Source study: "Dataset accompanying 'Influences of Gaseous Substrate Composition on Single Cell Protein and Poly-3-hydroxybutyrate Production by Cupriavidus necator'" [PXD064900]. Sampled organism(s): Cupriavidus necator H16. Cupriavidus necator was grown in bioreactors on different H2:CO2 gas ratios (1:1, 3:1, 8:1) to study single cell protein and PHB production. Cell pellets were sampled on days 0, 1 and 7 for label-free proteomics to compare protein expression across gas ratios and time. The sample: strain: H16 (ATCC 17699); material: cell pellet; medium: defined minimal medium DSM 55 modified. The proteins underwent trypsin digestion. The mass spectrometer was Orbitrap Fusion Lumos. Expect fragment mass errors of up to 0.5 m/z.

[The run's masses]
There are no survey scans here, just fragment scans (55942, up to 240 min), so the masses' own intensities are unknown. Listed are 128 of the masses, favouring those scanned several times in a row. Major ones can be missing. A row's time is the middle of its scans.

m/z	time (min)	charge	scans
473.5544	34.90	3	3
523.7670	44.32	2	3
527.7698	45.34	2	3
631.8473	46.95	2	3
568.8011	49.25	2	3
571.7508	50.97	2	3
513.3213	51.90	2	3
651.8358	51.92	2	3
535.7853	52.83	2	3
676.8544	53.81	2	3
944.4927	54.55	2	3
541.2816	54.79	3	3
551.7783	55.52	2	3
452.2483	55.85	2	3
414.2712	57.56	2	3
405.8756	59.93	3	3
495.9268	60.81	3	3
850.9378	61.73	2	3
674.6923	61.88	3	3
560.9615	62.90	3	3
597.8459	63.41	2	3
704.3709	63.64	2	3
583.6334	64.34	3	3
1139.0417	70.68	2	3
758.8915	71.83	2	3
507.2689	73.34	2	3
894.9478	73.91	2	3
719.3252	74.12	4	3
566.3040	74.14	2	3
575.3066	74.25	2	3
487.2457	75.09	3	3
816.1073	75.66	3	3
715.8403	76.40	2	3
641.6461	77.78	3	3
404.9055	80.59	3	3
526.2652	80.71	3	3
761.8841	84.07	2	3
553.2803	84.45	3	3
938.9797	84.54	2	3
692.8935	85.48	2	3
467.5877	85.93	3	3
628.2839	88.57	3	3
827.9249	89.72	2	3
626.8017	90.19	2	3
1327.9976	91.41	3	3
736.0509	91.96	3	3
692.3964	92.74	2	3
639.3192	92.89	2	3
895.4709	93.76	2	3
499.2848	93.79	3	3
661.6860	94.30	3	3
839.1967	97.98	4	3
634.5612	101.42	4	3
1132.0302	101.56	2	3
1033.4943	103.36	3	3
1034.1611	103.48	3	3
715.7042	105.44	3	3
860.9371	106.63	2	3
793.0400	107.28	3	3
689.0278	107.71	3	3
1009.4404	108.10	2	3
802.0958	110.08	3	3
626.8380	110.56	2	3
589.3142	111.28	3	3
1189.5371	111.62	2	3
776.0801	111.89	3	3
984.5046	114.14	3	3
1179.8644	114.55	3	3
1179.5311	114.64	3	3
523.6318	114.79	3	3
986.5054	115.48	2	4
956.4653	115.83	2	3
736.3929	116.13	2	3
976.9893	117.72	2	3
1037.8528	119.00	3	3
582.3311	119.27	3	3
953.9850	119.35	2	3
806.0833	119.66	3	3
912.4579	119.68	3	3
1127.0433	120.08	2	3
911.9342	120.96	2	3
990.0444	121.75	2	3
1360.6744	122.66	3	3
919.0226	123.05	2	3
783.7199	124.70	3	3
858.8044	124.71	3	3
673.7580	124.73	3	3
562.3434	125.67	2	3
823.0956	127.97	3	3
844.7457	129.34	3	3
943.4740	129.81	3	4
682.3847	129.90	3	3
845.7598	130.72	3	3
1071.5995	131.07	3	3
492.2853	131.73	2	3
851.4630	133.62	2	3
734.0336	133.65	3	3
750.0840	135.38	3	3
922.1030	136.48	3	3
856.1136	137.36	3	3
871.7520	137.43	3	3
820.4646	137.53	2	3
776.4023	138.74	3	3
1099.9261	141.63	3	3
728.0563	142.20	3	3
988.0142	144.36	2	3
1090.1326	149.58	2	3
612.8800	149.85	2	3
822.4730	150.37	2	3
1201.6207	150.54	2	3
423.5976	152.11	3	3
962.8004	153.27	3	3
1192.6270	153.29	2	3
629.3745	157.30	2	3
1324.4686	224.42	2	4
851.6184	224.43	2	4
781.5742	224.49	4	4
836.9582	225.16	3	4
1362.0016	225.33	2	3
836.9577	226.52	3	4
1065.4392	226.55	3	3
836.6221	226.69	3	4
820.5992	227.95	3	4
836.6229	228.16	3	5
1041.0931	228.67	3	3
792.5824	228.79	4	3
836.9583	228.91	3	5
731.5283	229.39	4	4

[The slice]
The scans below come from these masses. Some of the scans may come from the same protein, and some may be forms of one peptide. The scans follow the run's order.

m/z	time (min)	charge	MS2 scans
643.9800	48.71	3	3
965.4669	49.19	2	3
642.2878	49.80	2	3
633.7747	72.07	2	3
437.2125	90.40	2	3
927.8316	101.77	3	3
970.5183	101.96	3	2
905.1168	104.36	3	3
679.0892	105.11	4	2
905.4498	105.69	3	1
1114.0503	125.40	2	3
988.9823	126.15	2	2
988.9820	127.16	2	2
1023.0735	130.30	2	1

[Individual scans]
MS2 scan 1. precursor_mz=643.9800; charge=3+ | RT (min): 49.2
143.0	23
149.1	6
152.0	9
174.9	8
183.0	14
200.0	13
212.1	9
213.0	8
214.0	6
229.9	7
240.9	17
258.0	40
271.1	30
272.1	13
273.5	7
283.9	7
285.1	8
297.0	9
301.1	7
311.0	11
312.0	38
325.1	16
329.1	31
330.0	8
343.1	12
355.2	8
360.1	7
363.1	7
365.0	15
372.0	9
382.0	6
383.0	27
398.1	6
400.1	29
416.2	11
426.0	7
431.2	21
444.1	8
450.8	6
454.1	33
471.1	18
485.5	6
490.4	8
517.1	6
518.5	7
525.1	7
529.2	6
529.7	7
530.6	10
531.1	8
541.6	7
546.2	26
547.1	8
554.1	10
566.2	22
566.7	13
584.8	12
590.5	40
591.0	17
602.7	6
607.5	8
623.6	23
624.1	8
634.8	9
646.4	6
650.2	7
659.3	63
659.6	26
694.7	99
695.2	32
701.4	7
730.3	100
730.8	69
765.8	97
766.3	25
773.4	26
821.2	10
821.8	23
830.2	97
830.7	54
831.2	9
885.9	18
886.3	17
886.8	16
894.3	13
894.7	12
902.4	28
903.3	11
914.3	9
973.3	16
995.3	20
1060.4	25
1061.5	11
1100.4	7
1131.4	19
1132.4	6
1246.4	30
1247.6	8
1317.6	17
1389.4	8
Candidates, best first:
#1 AAQEAAAADASAEKVDAANR: 99%
Matched peaks:
143.0  b2
174.9  y1
271.1  b3
273.5  y5 2+
343.1  y3-NH3
360.1  y3
382.0  b4-H2O
383.0  b4-NH3
400.1  b4
416.2  y12 3+
431.2  y4
454.1  b5-NH3
471.1  b5
525.1  b6-NH3
529.2  y5-NH3
530.6  y10 2+
546.2  y5
547.1  y5 iso1
554.1  y17 3+
566.2  y11 2+
623.6  y12 2+
659.3  y13 2+
694.7  y14 2+
730.3  y15 2+
765.8  y16 2+
773.4  y7
821.2  b18 2+ or y17-H2O 2+
830.2  y17 2+
894.3  y18 2+
902.4  y8
903.3  y8 iso1
973.3  y9
1060.4  y10
1061.5  y10 iso1
1131.4  y11
1132.4  y11 iso1
1246.4  y12
1247.6  y12 iso1
1317.6  y13

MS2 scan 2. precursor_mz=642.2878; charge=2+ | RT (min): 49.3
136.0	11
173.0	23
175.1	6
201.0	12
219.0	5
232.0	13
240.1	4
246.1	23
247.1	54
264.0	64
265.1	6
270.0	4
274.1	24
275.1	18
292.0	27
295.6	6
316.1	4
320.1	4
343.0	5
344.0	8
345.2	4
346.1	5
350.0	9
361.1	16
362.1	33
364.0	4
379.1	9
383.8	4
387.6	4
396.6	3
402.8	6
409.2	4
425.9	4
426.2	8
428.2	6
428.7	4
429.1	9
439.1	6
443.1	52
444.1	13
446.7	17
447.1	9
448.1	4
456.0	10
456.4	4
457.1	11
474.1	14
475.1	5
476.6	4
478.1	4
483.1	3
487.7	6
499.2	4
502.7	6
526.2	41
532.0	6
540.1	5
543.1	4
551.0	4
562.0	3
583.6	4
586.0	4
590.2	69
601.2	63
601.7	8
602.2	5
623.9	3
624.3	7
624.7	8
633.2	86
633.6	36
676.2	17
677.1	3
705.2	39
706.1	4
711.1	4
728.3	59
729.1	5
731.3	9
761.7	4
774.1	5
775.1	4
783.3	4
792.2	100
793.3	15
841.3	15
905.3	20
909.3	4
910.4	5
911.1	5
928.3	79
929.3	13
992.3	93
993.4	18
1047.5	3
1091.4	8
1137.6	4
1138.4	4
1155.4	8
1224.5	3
Candidates, best first:
#1 QYSLSDM[Oxidation]PNGR: 99%
Matched peaks:
136.0  imm. Y
175.1  y1
232.0  y2
264.0  a2
274.1  b2-H2O
292.0  b2
295.6  y5 2+
346.1  y3
361.1  b3-H2O
362.1  b3-NH3
379.1  b3
396.6  y7 2+
443.1  y4
444.1  y4 iso1
474.1  b4-H2O
590.2  y5
633.2  parent-H2O 2+
676.2  b6-H2O
705.2  y6
706.1  y6 iso1
792.2  y7
793.3  y7 iso1
841.3  b7
905.3  y8
992.3  y9
993.4  y9 iso1
1091.4  b10-H2O
1138.4  y10-NH3
1155.4  y10

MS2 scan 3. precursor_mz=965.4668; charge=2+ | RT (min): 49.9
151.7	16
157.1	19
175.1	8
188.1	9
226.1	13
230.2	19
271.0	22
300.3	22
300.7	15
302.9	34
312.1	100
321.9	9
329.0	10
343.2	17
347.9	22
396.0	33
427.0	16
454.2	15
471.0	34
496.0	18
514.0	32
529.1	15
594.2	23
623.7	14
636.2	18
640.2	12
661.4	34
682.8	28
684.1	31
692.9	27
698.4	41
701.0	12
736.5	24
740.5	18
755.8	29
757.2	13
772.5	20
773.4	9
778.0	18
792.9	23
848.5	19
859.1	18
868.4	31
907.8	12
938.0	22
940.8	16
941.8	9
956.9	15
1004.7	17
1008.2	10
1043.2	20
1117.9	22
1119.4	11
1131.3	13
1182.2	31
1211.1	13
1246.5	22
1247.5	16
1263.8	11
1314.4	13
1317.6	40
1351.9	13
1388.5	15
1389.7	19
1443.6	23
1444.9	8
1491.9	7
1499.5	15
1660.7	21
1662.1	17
The same neutral mass as scan 1, in a different charge state. Recurring here: that scan's b3, b5, y1, y11, y12, y12 2+ and y13.
Candidates, best first:
#1 AAQEAAAADASAEKVDAANR: 99%
Matched peaks:
157.1  y1-H2O
175.1  y1
271.0  b3
454.2  b5-NH3
471.0  b5
514.0  a6
529.1  y5-NH3
623.7  y12 2+
684.1  b8
692.9  b15 2+
1131.3  y11
1246.5  y12
1247.5  y12 iso1
1317.6  y13
1388.5  y14
1499.5  b16

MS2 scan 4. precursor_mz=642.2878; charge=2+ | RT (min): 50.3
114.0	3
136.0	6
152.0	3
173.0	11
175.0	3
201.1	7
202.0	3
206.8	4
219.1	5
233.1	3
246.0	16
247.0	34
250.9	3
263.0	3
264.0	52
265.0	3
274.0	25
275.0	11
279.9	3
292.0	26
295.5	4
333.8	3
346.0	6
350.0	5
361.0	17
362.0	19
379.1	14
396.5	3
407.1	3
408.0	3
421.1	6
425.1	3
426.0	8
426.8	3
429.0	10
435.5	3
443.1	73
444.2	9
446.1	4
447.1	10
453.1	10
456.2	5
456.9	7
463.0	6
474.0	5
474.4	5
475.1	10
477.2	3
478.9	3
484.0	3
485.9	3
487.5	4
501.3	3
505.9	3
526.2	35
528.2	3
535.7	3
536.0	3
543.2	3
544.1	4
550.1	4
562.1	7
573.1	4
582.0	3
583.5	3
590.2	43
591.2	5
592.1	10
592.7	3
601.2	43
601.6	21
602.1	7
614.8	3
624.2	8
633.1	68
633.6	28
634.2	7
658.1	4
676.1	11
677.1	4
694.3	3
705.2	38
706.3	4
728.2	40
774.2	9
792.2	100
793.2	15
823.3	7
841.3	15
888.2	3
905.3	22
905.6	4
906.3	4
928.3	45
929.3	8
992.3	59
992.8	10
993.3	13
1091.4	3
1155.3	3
Same precursor as scan 2. The peaks in common include scan 2's y4, y5, y5 2+, y6, y7, y8, y9 and y10.
Candidates, best first:
#1 QYSLSDM[Oxidation]PNGR: 99%
Matched peaks:
136.0  imm. Y
175.0  y1
264.0  a2
274.0  b2-H2O
292.0  b2
295.5  y5 2+
346.0  y3
361.0  b3-H2O
362.0  b3-NH3
379.1  b3
425.1  y4-H2O
443.1  y4
444.2  y4 iso1
453.1  y8 2+
474.0  b4-H2O
475.1  b4-NH3
562.1  b5-NH3
590.2  y5
591.2  y5 iso1
633.1  parent-H2O 2+
694.3  b6
705.2  y6
706.3  y6 iso1
774.2  y7-H2O
792.2  y7
793.2  y7 iso1
823.3  b7-H2O
841.3  b7
905.3  y8
992.3  y9
1091.4  b10-H2O
1155.3  y10

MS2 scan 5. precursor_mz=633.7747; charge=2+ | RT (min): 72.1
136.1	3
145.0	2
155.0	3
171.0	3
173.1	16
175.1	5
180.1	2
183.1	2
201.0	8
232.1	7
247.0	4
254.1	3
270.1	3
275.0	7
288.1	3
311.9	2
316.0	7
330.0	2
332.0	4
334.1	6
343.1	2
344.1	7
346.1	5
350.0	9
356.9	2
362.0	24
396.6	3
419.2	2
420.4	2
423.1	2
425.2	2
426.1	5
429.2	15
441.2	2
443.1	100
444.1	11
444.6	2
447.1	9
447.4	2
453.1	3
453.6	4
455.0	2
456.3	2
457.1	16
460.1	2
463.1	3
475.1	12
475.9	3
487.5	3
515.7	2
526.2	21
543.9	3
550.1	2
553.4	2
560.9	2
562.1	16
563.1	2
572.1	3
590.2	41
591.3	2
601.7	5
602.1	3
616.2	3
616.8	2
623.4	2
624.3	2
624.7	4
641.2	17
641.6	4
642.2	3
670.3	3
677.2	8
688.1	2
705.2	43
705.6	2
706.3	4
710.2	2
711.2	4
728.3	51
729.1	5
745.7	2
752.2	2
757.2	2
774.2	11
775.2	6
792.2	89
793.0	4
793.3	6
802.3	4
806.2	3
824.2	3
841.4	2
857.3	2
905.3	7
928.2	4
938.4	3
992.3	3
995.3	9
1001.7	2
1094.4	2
Relative to scan 2, this peptide measures about 17.03 Da lighter. Recurring here: scan 2's y2, y3, y4, y5, y6, y7, y8 and y9. Shifted by that mass: that scan's b2 to 275.0, b3 to 362.0, b7 to 824.2.
Candidates, best first:
#1 [Gln->pyro-Glu]-QYSLSDM[Oxidation]PNGR: 99%
Matched peaks:
136.1  imm. Y
175.1  y1
232.1  y2
247.0  a2
275.0  b2
334.1  a3
344.1  b3-H2O
346.1  y3
362.0  b3
425.2  y4-H2O
443.1  y4
444.1  y4 iso1
447.1  a4
457.1  b4-H2O
475.1  b4
562.1  b5
563.1  b5 iso1
590.2  y5
591.3  y5 iso1
677.2  b6
705.2  y6
774.2  y7-H2O
792.2  y7
806.2  b7-H2O
824.2  b7
905.3  y8
992.3  y9

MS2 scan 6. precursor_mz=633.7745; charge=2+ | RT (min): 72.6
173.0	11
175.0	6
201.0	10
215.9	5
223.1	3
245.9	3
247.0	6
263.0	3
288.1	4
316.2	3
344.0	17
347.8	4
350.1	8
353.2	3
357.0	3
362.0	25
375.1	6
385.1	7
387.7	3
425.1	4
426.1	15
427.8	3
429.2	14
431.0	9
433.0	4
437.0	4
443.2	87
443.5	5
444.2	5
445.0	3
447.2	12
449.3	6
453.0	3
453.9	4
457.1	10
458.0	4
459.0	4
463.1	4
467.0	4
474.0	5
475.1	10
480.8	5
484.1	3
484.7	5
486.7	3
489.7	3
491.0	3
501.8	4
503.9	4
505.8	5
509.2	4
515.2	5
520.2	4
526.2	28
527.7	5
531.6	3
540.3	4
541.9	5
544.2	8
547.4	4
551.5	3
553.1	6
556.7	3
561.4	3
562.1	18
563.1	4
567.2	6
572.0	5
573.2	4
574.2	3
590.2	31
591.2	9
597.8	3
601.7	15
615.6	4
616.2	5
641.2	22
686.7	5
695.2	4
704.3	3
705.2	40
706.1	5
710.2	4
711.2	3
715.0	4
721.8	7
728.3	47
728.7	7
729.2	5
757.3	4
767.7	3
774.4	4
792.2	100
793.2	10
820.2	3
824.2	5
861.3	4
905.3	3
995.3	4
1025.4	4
Same precursor as scan 5. Shared peaks include that scan's b5, b7, y1, y4, y5, y6, y7 and y8.
Candidates, best first:
#1 [Gln->pyro-Glu]-QYSLSDM[Oxidation]PNGR: 99%
Matched peaks:
175.0  y1
247.0  a2
344.0  b3-H2O
362.0  b3
426.1  y4-NH3
443.2  y4
447.2  a4
457.1  b4-H2O
475.1  b4
544.2  b5-H2O
562.1  b5
563.1  b5 iso1
590.2  y5
591.2  y5 iso1
705.2  y6
706.1  y6 iso1
792.2  y7
793.2  y7 iso1
824.2  b7
905.3  y8

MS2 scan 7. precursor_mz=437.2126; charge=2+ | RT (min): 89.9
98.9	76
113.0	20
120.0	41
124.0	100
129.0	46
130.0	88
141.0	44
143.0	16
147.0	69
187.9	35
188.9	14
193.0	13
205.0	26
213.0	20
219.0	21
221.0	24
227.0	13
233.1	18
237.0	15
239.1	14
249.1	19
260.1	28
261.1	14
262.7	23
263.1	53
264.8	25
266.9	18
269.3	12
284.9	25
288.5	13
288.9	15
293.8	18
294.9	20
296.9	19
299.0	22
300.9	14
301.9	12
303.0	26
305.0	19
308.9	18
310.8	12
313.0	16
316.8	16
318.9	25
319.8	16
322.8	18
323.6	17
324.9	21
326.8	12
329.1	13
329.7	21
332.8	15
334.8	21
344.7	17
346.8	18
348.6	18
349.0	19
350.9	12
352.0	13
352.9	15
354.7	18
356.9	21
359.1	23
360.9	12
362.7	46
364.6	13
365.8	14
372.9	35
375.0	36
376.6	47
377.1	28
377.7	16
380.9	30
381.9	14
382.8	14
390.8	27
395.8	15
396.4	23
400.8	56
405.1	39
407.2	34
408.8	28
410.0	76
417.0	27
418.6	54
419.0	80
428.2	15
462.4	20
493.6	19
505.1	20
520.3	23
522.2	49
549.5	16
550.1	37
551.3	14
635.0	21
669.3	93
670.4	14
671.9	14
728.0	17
Candidates, best first:
#1 GM[Oxidation]FDFIK: 99%
Matched peaks:
120.0  imm. F
129.0  y1-H2O
147.0  y1
205.0  b2
260.1  y2
352.0  b3
407.2  y3
428.2  parent-H2O 2+
522.2  y4
669.3  y5
670.4  y5 iso1

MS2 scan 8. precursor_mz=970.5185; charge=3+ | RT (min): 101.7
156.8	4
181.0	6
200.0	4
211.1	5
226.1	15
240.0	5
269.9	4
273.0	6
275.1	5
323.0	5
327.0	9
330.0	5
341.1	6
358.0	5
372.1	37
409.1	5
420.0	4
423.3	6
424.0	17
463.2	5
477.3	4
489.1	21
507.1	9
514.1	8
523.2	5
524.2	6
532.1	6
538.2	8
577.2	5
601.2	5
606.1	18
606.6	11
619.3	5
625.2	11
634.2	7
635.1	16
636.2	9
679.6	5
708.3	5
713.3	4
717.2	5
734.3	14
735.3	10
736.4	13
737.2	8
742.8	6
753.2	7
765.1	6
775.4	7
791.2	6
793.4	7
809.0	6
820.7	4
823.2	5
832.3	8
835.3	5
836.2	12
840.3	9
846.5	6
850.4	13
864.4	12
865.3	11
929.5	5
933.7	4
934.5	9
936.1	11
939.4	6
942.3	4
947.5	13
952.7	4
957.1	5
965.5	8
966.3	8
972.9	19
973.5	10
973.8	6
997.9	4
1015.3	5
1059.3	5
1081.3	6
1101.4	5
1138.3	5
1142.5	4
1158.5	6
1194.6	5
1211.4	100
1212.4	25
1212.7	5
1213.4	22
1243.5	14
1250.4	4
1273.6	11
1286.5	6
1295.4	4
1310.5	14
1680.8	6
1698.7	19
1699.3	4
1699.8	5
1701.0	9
Candidates, best first:
#1 APATTPLLVTPPGGPTQVPEGAQQSAAPKQ: 90%
Matched peaks:
240.0  b3
275.1  y2
323.0  b4-H2O
341.1  b4
372.1  y3
424.0  b5-H2O
514.1  y5
601.2  y6
606.1  y12 2+
634.2  b7-H2O
736.4  b16 2+
840.3  y8-NH3
846.5  b9-H2O
850.4  b18 2+
864.4  b9
947.5  b10-H2O
965.5  b10
972.9  y20 2+
1194.6  y12-NH3
1211.4  y12
1212.4  y12 iso1
1273.6  b14
1310.5  y13
1680.8  b18-H2O
1698.7  b18

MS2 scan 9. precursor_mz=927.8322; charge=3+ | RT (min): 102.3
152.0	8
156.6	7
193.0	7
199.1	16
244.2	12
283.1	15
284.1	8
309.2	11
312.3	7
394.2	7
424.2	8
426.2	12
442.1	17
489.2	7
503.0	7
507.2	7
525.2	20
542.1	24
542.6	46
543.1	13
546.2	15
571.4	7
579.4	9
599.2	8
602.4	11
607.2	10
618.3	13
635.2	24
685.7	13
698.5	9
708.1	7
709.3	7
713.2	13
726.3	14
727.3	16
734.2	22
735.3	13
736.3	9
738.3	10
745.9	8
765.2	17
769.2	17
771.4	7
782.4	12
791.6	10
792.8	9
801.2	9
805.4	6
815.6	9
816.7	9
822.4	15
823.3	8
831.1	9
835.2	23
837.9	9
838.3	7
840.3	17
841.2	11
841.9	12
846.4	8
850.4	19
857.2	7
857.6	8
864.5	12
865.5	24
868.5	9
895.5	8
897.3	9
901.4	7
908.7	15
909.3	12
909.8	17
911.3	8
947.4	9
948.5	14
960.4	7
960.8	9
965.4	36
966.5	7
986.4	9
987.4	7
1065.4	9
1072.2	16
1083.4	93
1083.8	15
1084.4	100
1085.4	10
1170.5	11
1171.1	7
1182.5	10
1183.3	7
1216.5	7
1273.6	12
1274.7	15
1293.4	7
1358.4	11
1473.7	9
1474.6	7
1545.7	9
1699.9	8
Against scan 8, the neutral mass is about 128.06 Da lighter. Shared peaks include scan 8's b9, b10, b14 and b18 2+. Moved by the same mass, divided by the ion's charge: that scan's y3 to 244.2 (y2 here), y12 to 1083.4 (y11 here), y12 2+ to 542.6 (y11 2+ here), y13 to 1182.5 (y12 here), y20 2+ to 909.3 (y19 2+ here).
Candidates, best first:
#1 APATTPLLVTPPGGPTQVPEGAQQSAAPK: 90%
Matched peaks:
244.2  y2
424.2  b5-H2O
442.1  b5
542.6  y11 2+
685.7  b15 2+
727.3  b16-H2O 2+
765.2  b8
791.6  b17-H2O 2+
840.3  y9-NH3
841.2  y9-NH3 iso1
846.4  b9-H2O
850.4  b18 2+
857.2  y9
864.5  b9
909.3  y19 2+
947.4  b10-H2O
965.4  b10
966.5  b10 iso1
986.4  y10
987.4  y10 iso1
1065.4  y22 2+ or y11-H2O
1083.4  y11
1170.5  y24 2+
1182.5  y12
1216.5  b13
1273.6  b14

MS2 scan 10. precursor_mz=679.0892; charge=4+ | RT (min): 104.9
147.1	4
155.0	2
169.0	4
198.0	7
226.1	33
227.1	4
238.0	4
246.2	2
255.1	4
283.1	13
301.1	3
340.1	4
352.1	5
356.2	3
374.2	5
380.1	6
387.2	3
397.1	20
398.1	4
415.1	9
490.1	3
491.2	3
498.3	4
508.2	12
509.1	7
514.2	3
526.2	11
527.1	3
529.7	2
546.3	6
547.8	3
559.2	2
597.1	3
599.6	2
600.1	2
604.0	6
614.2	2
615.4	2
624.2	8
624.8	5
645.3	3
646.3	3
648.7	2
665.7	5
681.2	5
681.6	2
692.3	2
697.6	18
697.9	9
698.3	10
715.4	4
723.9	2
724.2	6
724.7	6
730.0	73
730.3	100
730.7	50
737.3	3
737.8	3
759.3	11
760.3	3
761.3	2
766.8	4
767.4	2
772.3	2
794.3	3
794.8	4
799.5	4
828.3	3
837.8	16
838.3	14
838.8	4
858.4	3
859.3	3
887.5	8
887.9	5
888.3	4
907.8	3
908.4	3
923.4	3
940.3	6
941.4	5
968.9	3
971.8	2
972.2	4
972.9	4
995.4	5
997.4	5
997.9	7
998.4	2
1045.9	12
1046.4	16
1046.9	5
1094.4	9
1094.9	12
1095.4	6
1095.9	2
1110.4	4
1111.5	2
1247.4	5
Candidates, best first:
#1 EGGGPQPPGYVSNLLHDHVNVGDQVK: 99%
Matched peaks:
147.1  y1
226.1  b3-H2O
246.2  y2
283.1  b4-H2O
301.1  b4
374.2  y3
508.2  b6-H2O
526.2  b6
527.1  b6 iso1
546.3  y5
645.3  y6
697.6  y19 3+
730.3  y20 3+
759.3  y7
837.8  y15 2+
858.4  y8
940.3  b10
941.4  b10 iso1
995.4  y9
1046.4  y19 2+
1094.9  y20 2+
1110.4  y10
1111.5  y10 iso1
1247.4  y11

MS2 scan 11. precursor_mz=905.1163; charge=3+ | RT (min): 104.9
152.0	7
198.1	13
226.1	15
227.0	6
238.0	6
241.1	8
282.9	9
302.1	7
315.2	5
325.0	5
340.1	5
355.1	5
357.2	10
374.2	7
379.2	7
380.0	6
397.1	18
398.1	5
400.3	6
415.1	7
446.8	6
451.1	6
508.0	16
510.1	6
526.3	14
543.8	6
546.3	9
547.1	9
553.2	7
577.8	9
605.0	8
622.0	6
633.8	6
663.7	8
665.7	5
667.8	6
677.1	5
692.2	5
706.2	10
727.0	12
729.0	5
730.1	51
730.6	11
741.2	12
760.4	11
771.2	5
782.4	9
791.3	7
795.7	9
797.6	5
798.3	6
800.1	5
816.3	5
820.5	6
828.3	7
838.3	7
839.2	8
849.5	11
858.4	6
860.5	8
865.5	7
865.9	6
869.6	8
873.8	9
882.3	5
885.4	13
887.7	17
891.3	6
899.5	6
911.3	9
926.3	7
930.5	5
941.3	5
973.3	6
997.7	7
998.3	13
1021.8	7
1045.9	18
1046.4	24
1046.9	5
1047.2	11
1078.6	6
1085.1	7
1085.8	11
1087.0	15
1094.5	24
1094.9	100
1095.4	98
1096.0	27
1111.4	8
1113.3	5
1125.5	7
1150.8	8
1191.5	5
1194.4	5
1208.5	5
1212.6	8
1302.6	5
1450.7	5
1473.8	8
Same neutral mass as scan 10, at another charge and at about the same time. Shared peaks include that scan's b6, y3, y5, y8, y19 2+, y20 2+ and y20 3+.
Candidates, best first:
#1 EGGGPQPPGYVSNLLHDHVNVGDQVK: 90%
Matched peaks:
226.1  b3-H2O
357.2  y3-NH3
374.2  y3
526.3  b6
546.3  y5
730.1  y20 3+
760.4  b9-NH3
858.4  y8
887.7  y16 2+
997.7  y18 2+
1046.4  y19 2+
1094.9  y20 2+
1113.3  b22 2+
1473.8  y13

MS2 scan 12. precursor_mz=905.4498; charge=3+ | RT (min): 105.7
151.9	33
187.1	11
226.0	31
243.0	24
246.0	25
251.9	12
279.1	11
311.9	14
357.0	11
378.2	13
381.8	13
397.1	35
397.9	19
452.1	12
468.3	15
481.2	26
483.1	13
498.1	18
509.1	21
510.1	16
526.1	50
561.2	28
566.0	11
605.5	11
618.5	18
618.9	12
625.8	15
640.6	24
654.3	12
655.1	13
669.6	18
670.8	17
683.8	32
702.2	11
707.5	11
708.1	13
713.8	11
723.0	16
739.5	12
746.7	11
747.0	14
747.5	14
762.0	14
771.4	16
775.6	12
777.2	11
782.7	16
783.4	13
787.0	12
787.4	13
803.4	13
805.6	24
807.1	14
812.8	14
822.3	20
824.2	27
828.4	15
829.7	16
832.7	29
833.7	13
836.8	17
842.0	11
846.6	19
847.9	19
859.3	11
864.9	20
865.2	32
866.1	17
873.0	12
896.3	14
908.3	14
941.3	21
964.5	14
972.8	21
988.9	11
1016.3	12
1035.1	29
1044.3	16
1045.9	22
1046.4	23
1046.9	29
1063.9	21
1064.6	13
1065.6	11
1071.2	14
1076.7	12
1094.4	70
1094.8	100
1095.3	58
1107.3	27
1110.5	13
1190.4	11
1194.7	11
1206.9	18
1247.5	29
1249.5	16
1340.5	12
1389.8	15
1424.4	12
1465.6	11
Candidates, best first:
#1 EGGGPQPPGYVSNLLHDHVNVGDQVK picked at isotope +1: 80%
Matched peaks:
187.1  b2
226.0  b3-H2O
246.0  y2
509.1  b6-NH3
526.1  b6
702.2  b8-H2O
777.2  b9
1035.1  b20 2+
1045.9  y19 2+
1094.8  y20 2+
1110.5  y10
1247.5  y11

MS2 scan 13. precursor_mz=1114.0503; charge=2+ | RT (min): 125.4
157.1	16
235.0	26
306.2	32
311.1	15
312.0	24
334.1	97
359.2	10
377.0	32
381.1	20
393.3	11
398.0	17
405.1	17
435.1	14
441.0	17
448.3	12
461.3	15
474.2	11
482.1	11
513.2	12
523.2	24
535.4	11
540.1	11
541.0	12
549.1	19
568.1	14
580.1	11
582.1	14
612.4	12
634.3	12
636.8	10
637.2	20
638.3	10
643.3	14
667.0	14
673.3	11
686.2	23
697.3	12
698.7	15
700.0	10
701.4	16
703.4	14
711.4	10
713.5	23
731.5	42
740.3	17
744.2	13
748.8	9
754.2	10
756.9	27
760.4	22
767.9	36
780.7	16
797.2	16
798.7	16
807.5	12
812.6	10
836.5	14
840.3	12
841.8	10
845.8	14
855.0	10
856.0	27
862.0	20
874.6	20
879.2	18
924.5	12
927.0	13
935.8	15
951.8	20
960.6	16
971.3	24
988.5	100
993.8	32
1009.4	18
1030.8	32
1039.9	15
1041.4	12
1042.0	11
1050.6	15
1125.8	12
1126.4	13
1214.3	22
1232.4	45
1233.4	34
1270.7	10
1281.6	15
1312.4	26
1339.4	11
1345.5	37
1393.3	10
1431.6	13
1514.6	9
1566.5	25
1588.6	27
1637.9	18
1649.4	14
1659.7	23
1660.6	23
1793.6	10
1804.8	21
Candidates, best first:
#1 AVYAYAENIEDPNSLM[Oxidation]AVLK: 90%
Matched peaks:
306.2  a3
334.1  b3
359.2  y3
377.0  a4
405.1  b4
540.1  a5
568.1  b5
673.3  y6-NH3 or y12 2+
740.3  a7
760.4  y7-NH3
767.9  b7
988.5  y9
1232.4  y11
1233.4  y11 iso1
1345.5  y12
1588.6  y14
1659.7  y15
1660.6  y15 iso1
1804.8  y16-H2O

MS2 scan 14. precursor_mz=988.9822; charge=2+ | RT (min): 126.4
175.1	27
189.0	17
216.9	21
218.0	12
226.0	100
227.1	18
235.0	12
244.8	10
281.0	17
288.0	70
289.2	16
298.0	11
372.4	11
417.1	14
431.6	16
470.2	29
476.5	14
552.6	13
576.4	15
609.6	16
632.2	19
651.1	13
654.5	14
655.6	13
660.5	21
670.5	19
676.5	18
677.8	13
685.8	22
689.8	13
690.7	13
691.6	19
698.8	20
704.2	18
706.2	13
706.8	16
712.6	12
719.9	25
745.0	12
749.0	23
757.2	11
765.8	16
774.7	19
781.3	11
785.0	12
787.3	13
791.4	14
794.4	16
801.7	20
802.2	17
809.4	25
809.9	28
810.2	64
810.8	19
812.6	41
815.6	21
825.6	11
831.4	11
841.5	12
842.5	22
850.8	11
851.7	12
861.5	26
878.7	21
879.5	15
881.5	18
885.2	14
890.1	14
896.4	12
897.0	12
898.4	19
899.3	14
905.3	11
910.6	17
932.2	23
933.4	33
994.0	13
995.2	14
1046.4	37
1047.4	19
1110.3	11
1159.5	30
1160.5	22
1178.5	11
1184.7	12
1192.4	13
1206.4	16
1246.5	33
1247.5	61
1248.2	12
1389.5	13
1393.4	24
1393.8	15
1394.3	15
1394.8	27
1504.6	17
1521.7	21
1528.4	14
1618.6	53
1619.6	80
Candidates, best first:
#1 SEAAPQFSLNDIDATLER: 99%
Matched peaks:
175.1  y1
189.0  a2
216.9  b2
288.0  b3
417.1  y3
704.2  y6
810.2  y14 2+
932.2  y8
1046.4  y9
1047.4  y9 iso1
1159.5  y10
1246.5  y11
1393.4  y12
1504.6  y13-NH3
1521.7  y13
1618.6  y14

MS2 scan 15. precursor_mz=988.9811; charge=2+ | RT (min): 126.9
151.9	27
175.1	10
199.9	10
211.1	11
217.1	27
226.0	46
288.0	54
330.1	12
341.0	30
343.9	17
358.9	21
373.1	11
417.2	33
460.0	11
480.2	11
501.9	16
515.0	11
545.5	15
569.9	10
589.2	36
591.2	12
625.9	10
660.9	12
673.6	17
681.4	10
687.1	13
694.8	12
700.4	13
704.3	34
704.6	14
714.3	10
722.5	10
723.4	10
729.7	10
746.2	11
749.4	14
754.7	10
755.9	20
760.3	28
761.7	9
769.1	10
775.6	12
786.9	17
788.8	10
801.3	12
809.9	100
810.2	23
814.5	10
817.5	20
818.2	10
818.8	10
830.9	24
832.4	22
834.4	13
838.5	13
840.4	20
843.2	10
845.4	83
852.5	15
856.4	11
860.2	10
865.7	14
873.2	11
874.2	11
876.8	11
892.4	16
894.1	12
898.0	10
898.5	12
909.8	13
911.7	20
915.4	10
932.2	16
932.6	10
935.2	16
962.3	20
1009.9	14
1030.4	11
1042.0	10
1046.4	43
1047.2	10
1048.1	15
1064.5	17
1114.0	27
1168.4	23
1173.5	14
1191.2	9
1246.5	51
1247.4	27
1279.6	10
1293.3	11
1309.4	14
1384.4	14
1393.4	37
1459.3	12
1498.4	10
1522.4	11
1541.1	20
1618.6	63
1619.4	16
Same precursor as scan 14. Recurring here: scan 14's y1, y3, y6, y9, y11, y12, y14 and y14 2+.
Candidates, best first:
#1 SEAAPQFSLNDIDATLER: 99%
Matched peaks:
175.1  y1
217.1  b2
288.0  b3
341.0  b4-H2O
358.9  b4
417.2  y3
589.2  y5
704.3  y6
714.3  b7-NH3
809.9  y14 2+
817.5  y7
818.2  b8
845.4  y15 2+
915.4  y8-NH3
1046.4  y9
1246.5  y11
1247.4  y11 iso1
1393.4  y12
1618.6  y14

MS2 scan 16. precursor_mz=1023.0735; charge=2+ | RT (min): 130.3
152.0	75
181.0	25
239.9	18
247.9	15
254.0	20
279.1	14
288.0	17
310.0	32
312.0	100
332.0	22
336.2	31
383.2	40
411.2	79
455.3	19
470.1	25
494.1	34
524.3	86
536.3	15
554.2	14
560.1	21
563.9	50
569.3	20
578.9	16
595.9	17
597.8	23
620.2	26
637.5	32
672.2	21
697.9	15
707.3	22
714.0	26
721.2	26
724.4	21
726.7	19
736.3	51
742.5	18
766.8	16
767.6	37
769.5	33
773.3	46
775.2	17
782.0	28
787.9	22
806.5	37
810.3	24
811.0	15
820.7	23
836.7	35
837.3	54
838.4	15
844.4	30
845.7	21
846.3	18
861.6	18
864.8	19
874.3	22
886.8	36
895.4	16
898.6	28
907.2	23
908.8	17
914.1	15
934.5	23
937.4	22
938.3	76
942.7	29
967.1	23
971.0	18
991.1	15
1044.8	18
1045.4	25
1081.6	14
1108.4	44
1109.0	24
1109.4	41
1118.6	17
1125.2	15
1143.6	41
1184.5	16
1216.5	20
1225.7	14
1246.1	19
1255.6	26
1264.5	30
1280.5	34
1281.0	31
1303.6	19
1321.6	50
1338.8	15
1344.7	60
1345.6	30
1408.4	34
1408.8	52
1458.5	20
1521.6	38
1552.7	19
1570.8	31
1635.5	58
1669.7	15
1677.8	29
Candidates, best first:
#1 TPIVLISGGVGLTPM[Oxidation]VSM[Oxidation]LK: 99%
Matched peaks:
181.0  b2-H2O
312.0  b3
411.2  b4
494.1  y4
524.3  b5
724.4  b7
810.3  a9
837.3  y7
937.4  b10
938.3  y8
1108.4  y10
1264.5  y12
1303.6  y13-H2O
1321.6  y13
1408.8  y14
1521.6  y15

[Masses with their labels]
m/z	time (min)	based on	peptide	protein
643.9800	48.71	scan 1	AAQEAAAADASAEKVDAANR	lysM
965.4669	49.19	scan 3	AAQEAAAADASAEKVDAANR	lysM
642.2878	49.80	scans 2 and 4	QYSLSDM[Oxidation]PNGR	hmp
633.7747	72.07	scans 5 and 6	[Gln->pyro-Glu]-QYSLSDM[Oxidation]PNGR	hmp
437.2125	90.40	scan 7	GM[Oxidation]FDFIK	lysM
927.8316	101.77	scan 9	APATTPLLVTPPGGPTQVPEGAQQSAAPK	Hypothetical membrane associated protein (Q0K8F2)
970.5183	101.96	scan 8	APATTPLLVTPPGGPTQVPEGAQQSAAPKQ	Hypothetical membrane associated protein (Q0K8F2)
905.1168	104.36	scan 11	EGGGPQPPGYVSNLLHDHVNVGDQVK	hmp
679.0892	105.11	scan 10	EGGGPQPPGYVSNLLHDHVNVGDQVK	hmp
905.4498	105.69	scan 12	EGGGPQPPGYVSNLLHDHVNVGDQVK picked at isotope +1 (uncertain)	hmp, if the peptide is right
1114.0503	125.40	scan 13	AVYAYAENIEDPNSLM[Oxidation]AVLK	hmp
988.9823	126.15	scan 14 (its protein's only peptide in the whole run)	SEAAPQFSLNDIDATLER	PaaI family thioesterase (Q0K5E3) (rests on one peptide)
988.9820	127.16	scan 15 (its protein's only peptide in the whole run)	SEAAPQFSLNDIDATLER	PaaI family thioesterase (Q0K5E3) (rests on one peptide)
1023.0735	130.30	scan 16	TPIVLISGGVGLTPM[Oxidation]VSM[Oxidation]LK	hmp

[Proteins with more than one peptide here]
- Scans 1, 3 and 7: 2 peptides of Potassium binding protein Kbp (lysM, Q0KCT9). These scans cover residues 2-8 and 22-41 of its 167 residues.
- Scans 2, 4, 5, 6, 10, 11, 13 and 16: 4 peptides of Flavohemoprotein (hmp, P39662). These scans cover residues 60-79, 207-217, 226-251 and 267-286 of its 403 residues. Scan 12 may belong here too.
- Scans 8 and 9: 2 peptides of Hypothetical membrane associated protein (H16_A2637, Q0K8F2). These scans cover residues 156-185 of its 185 residues.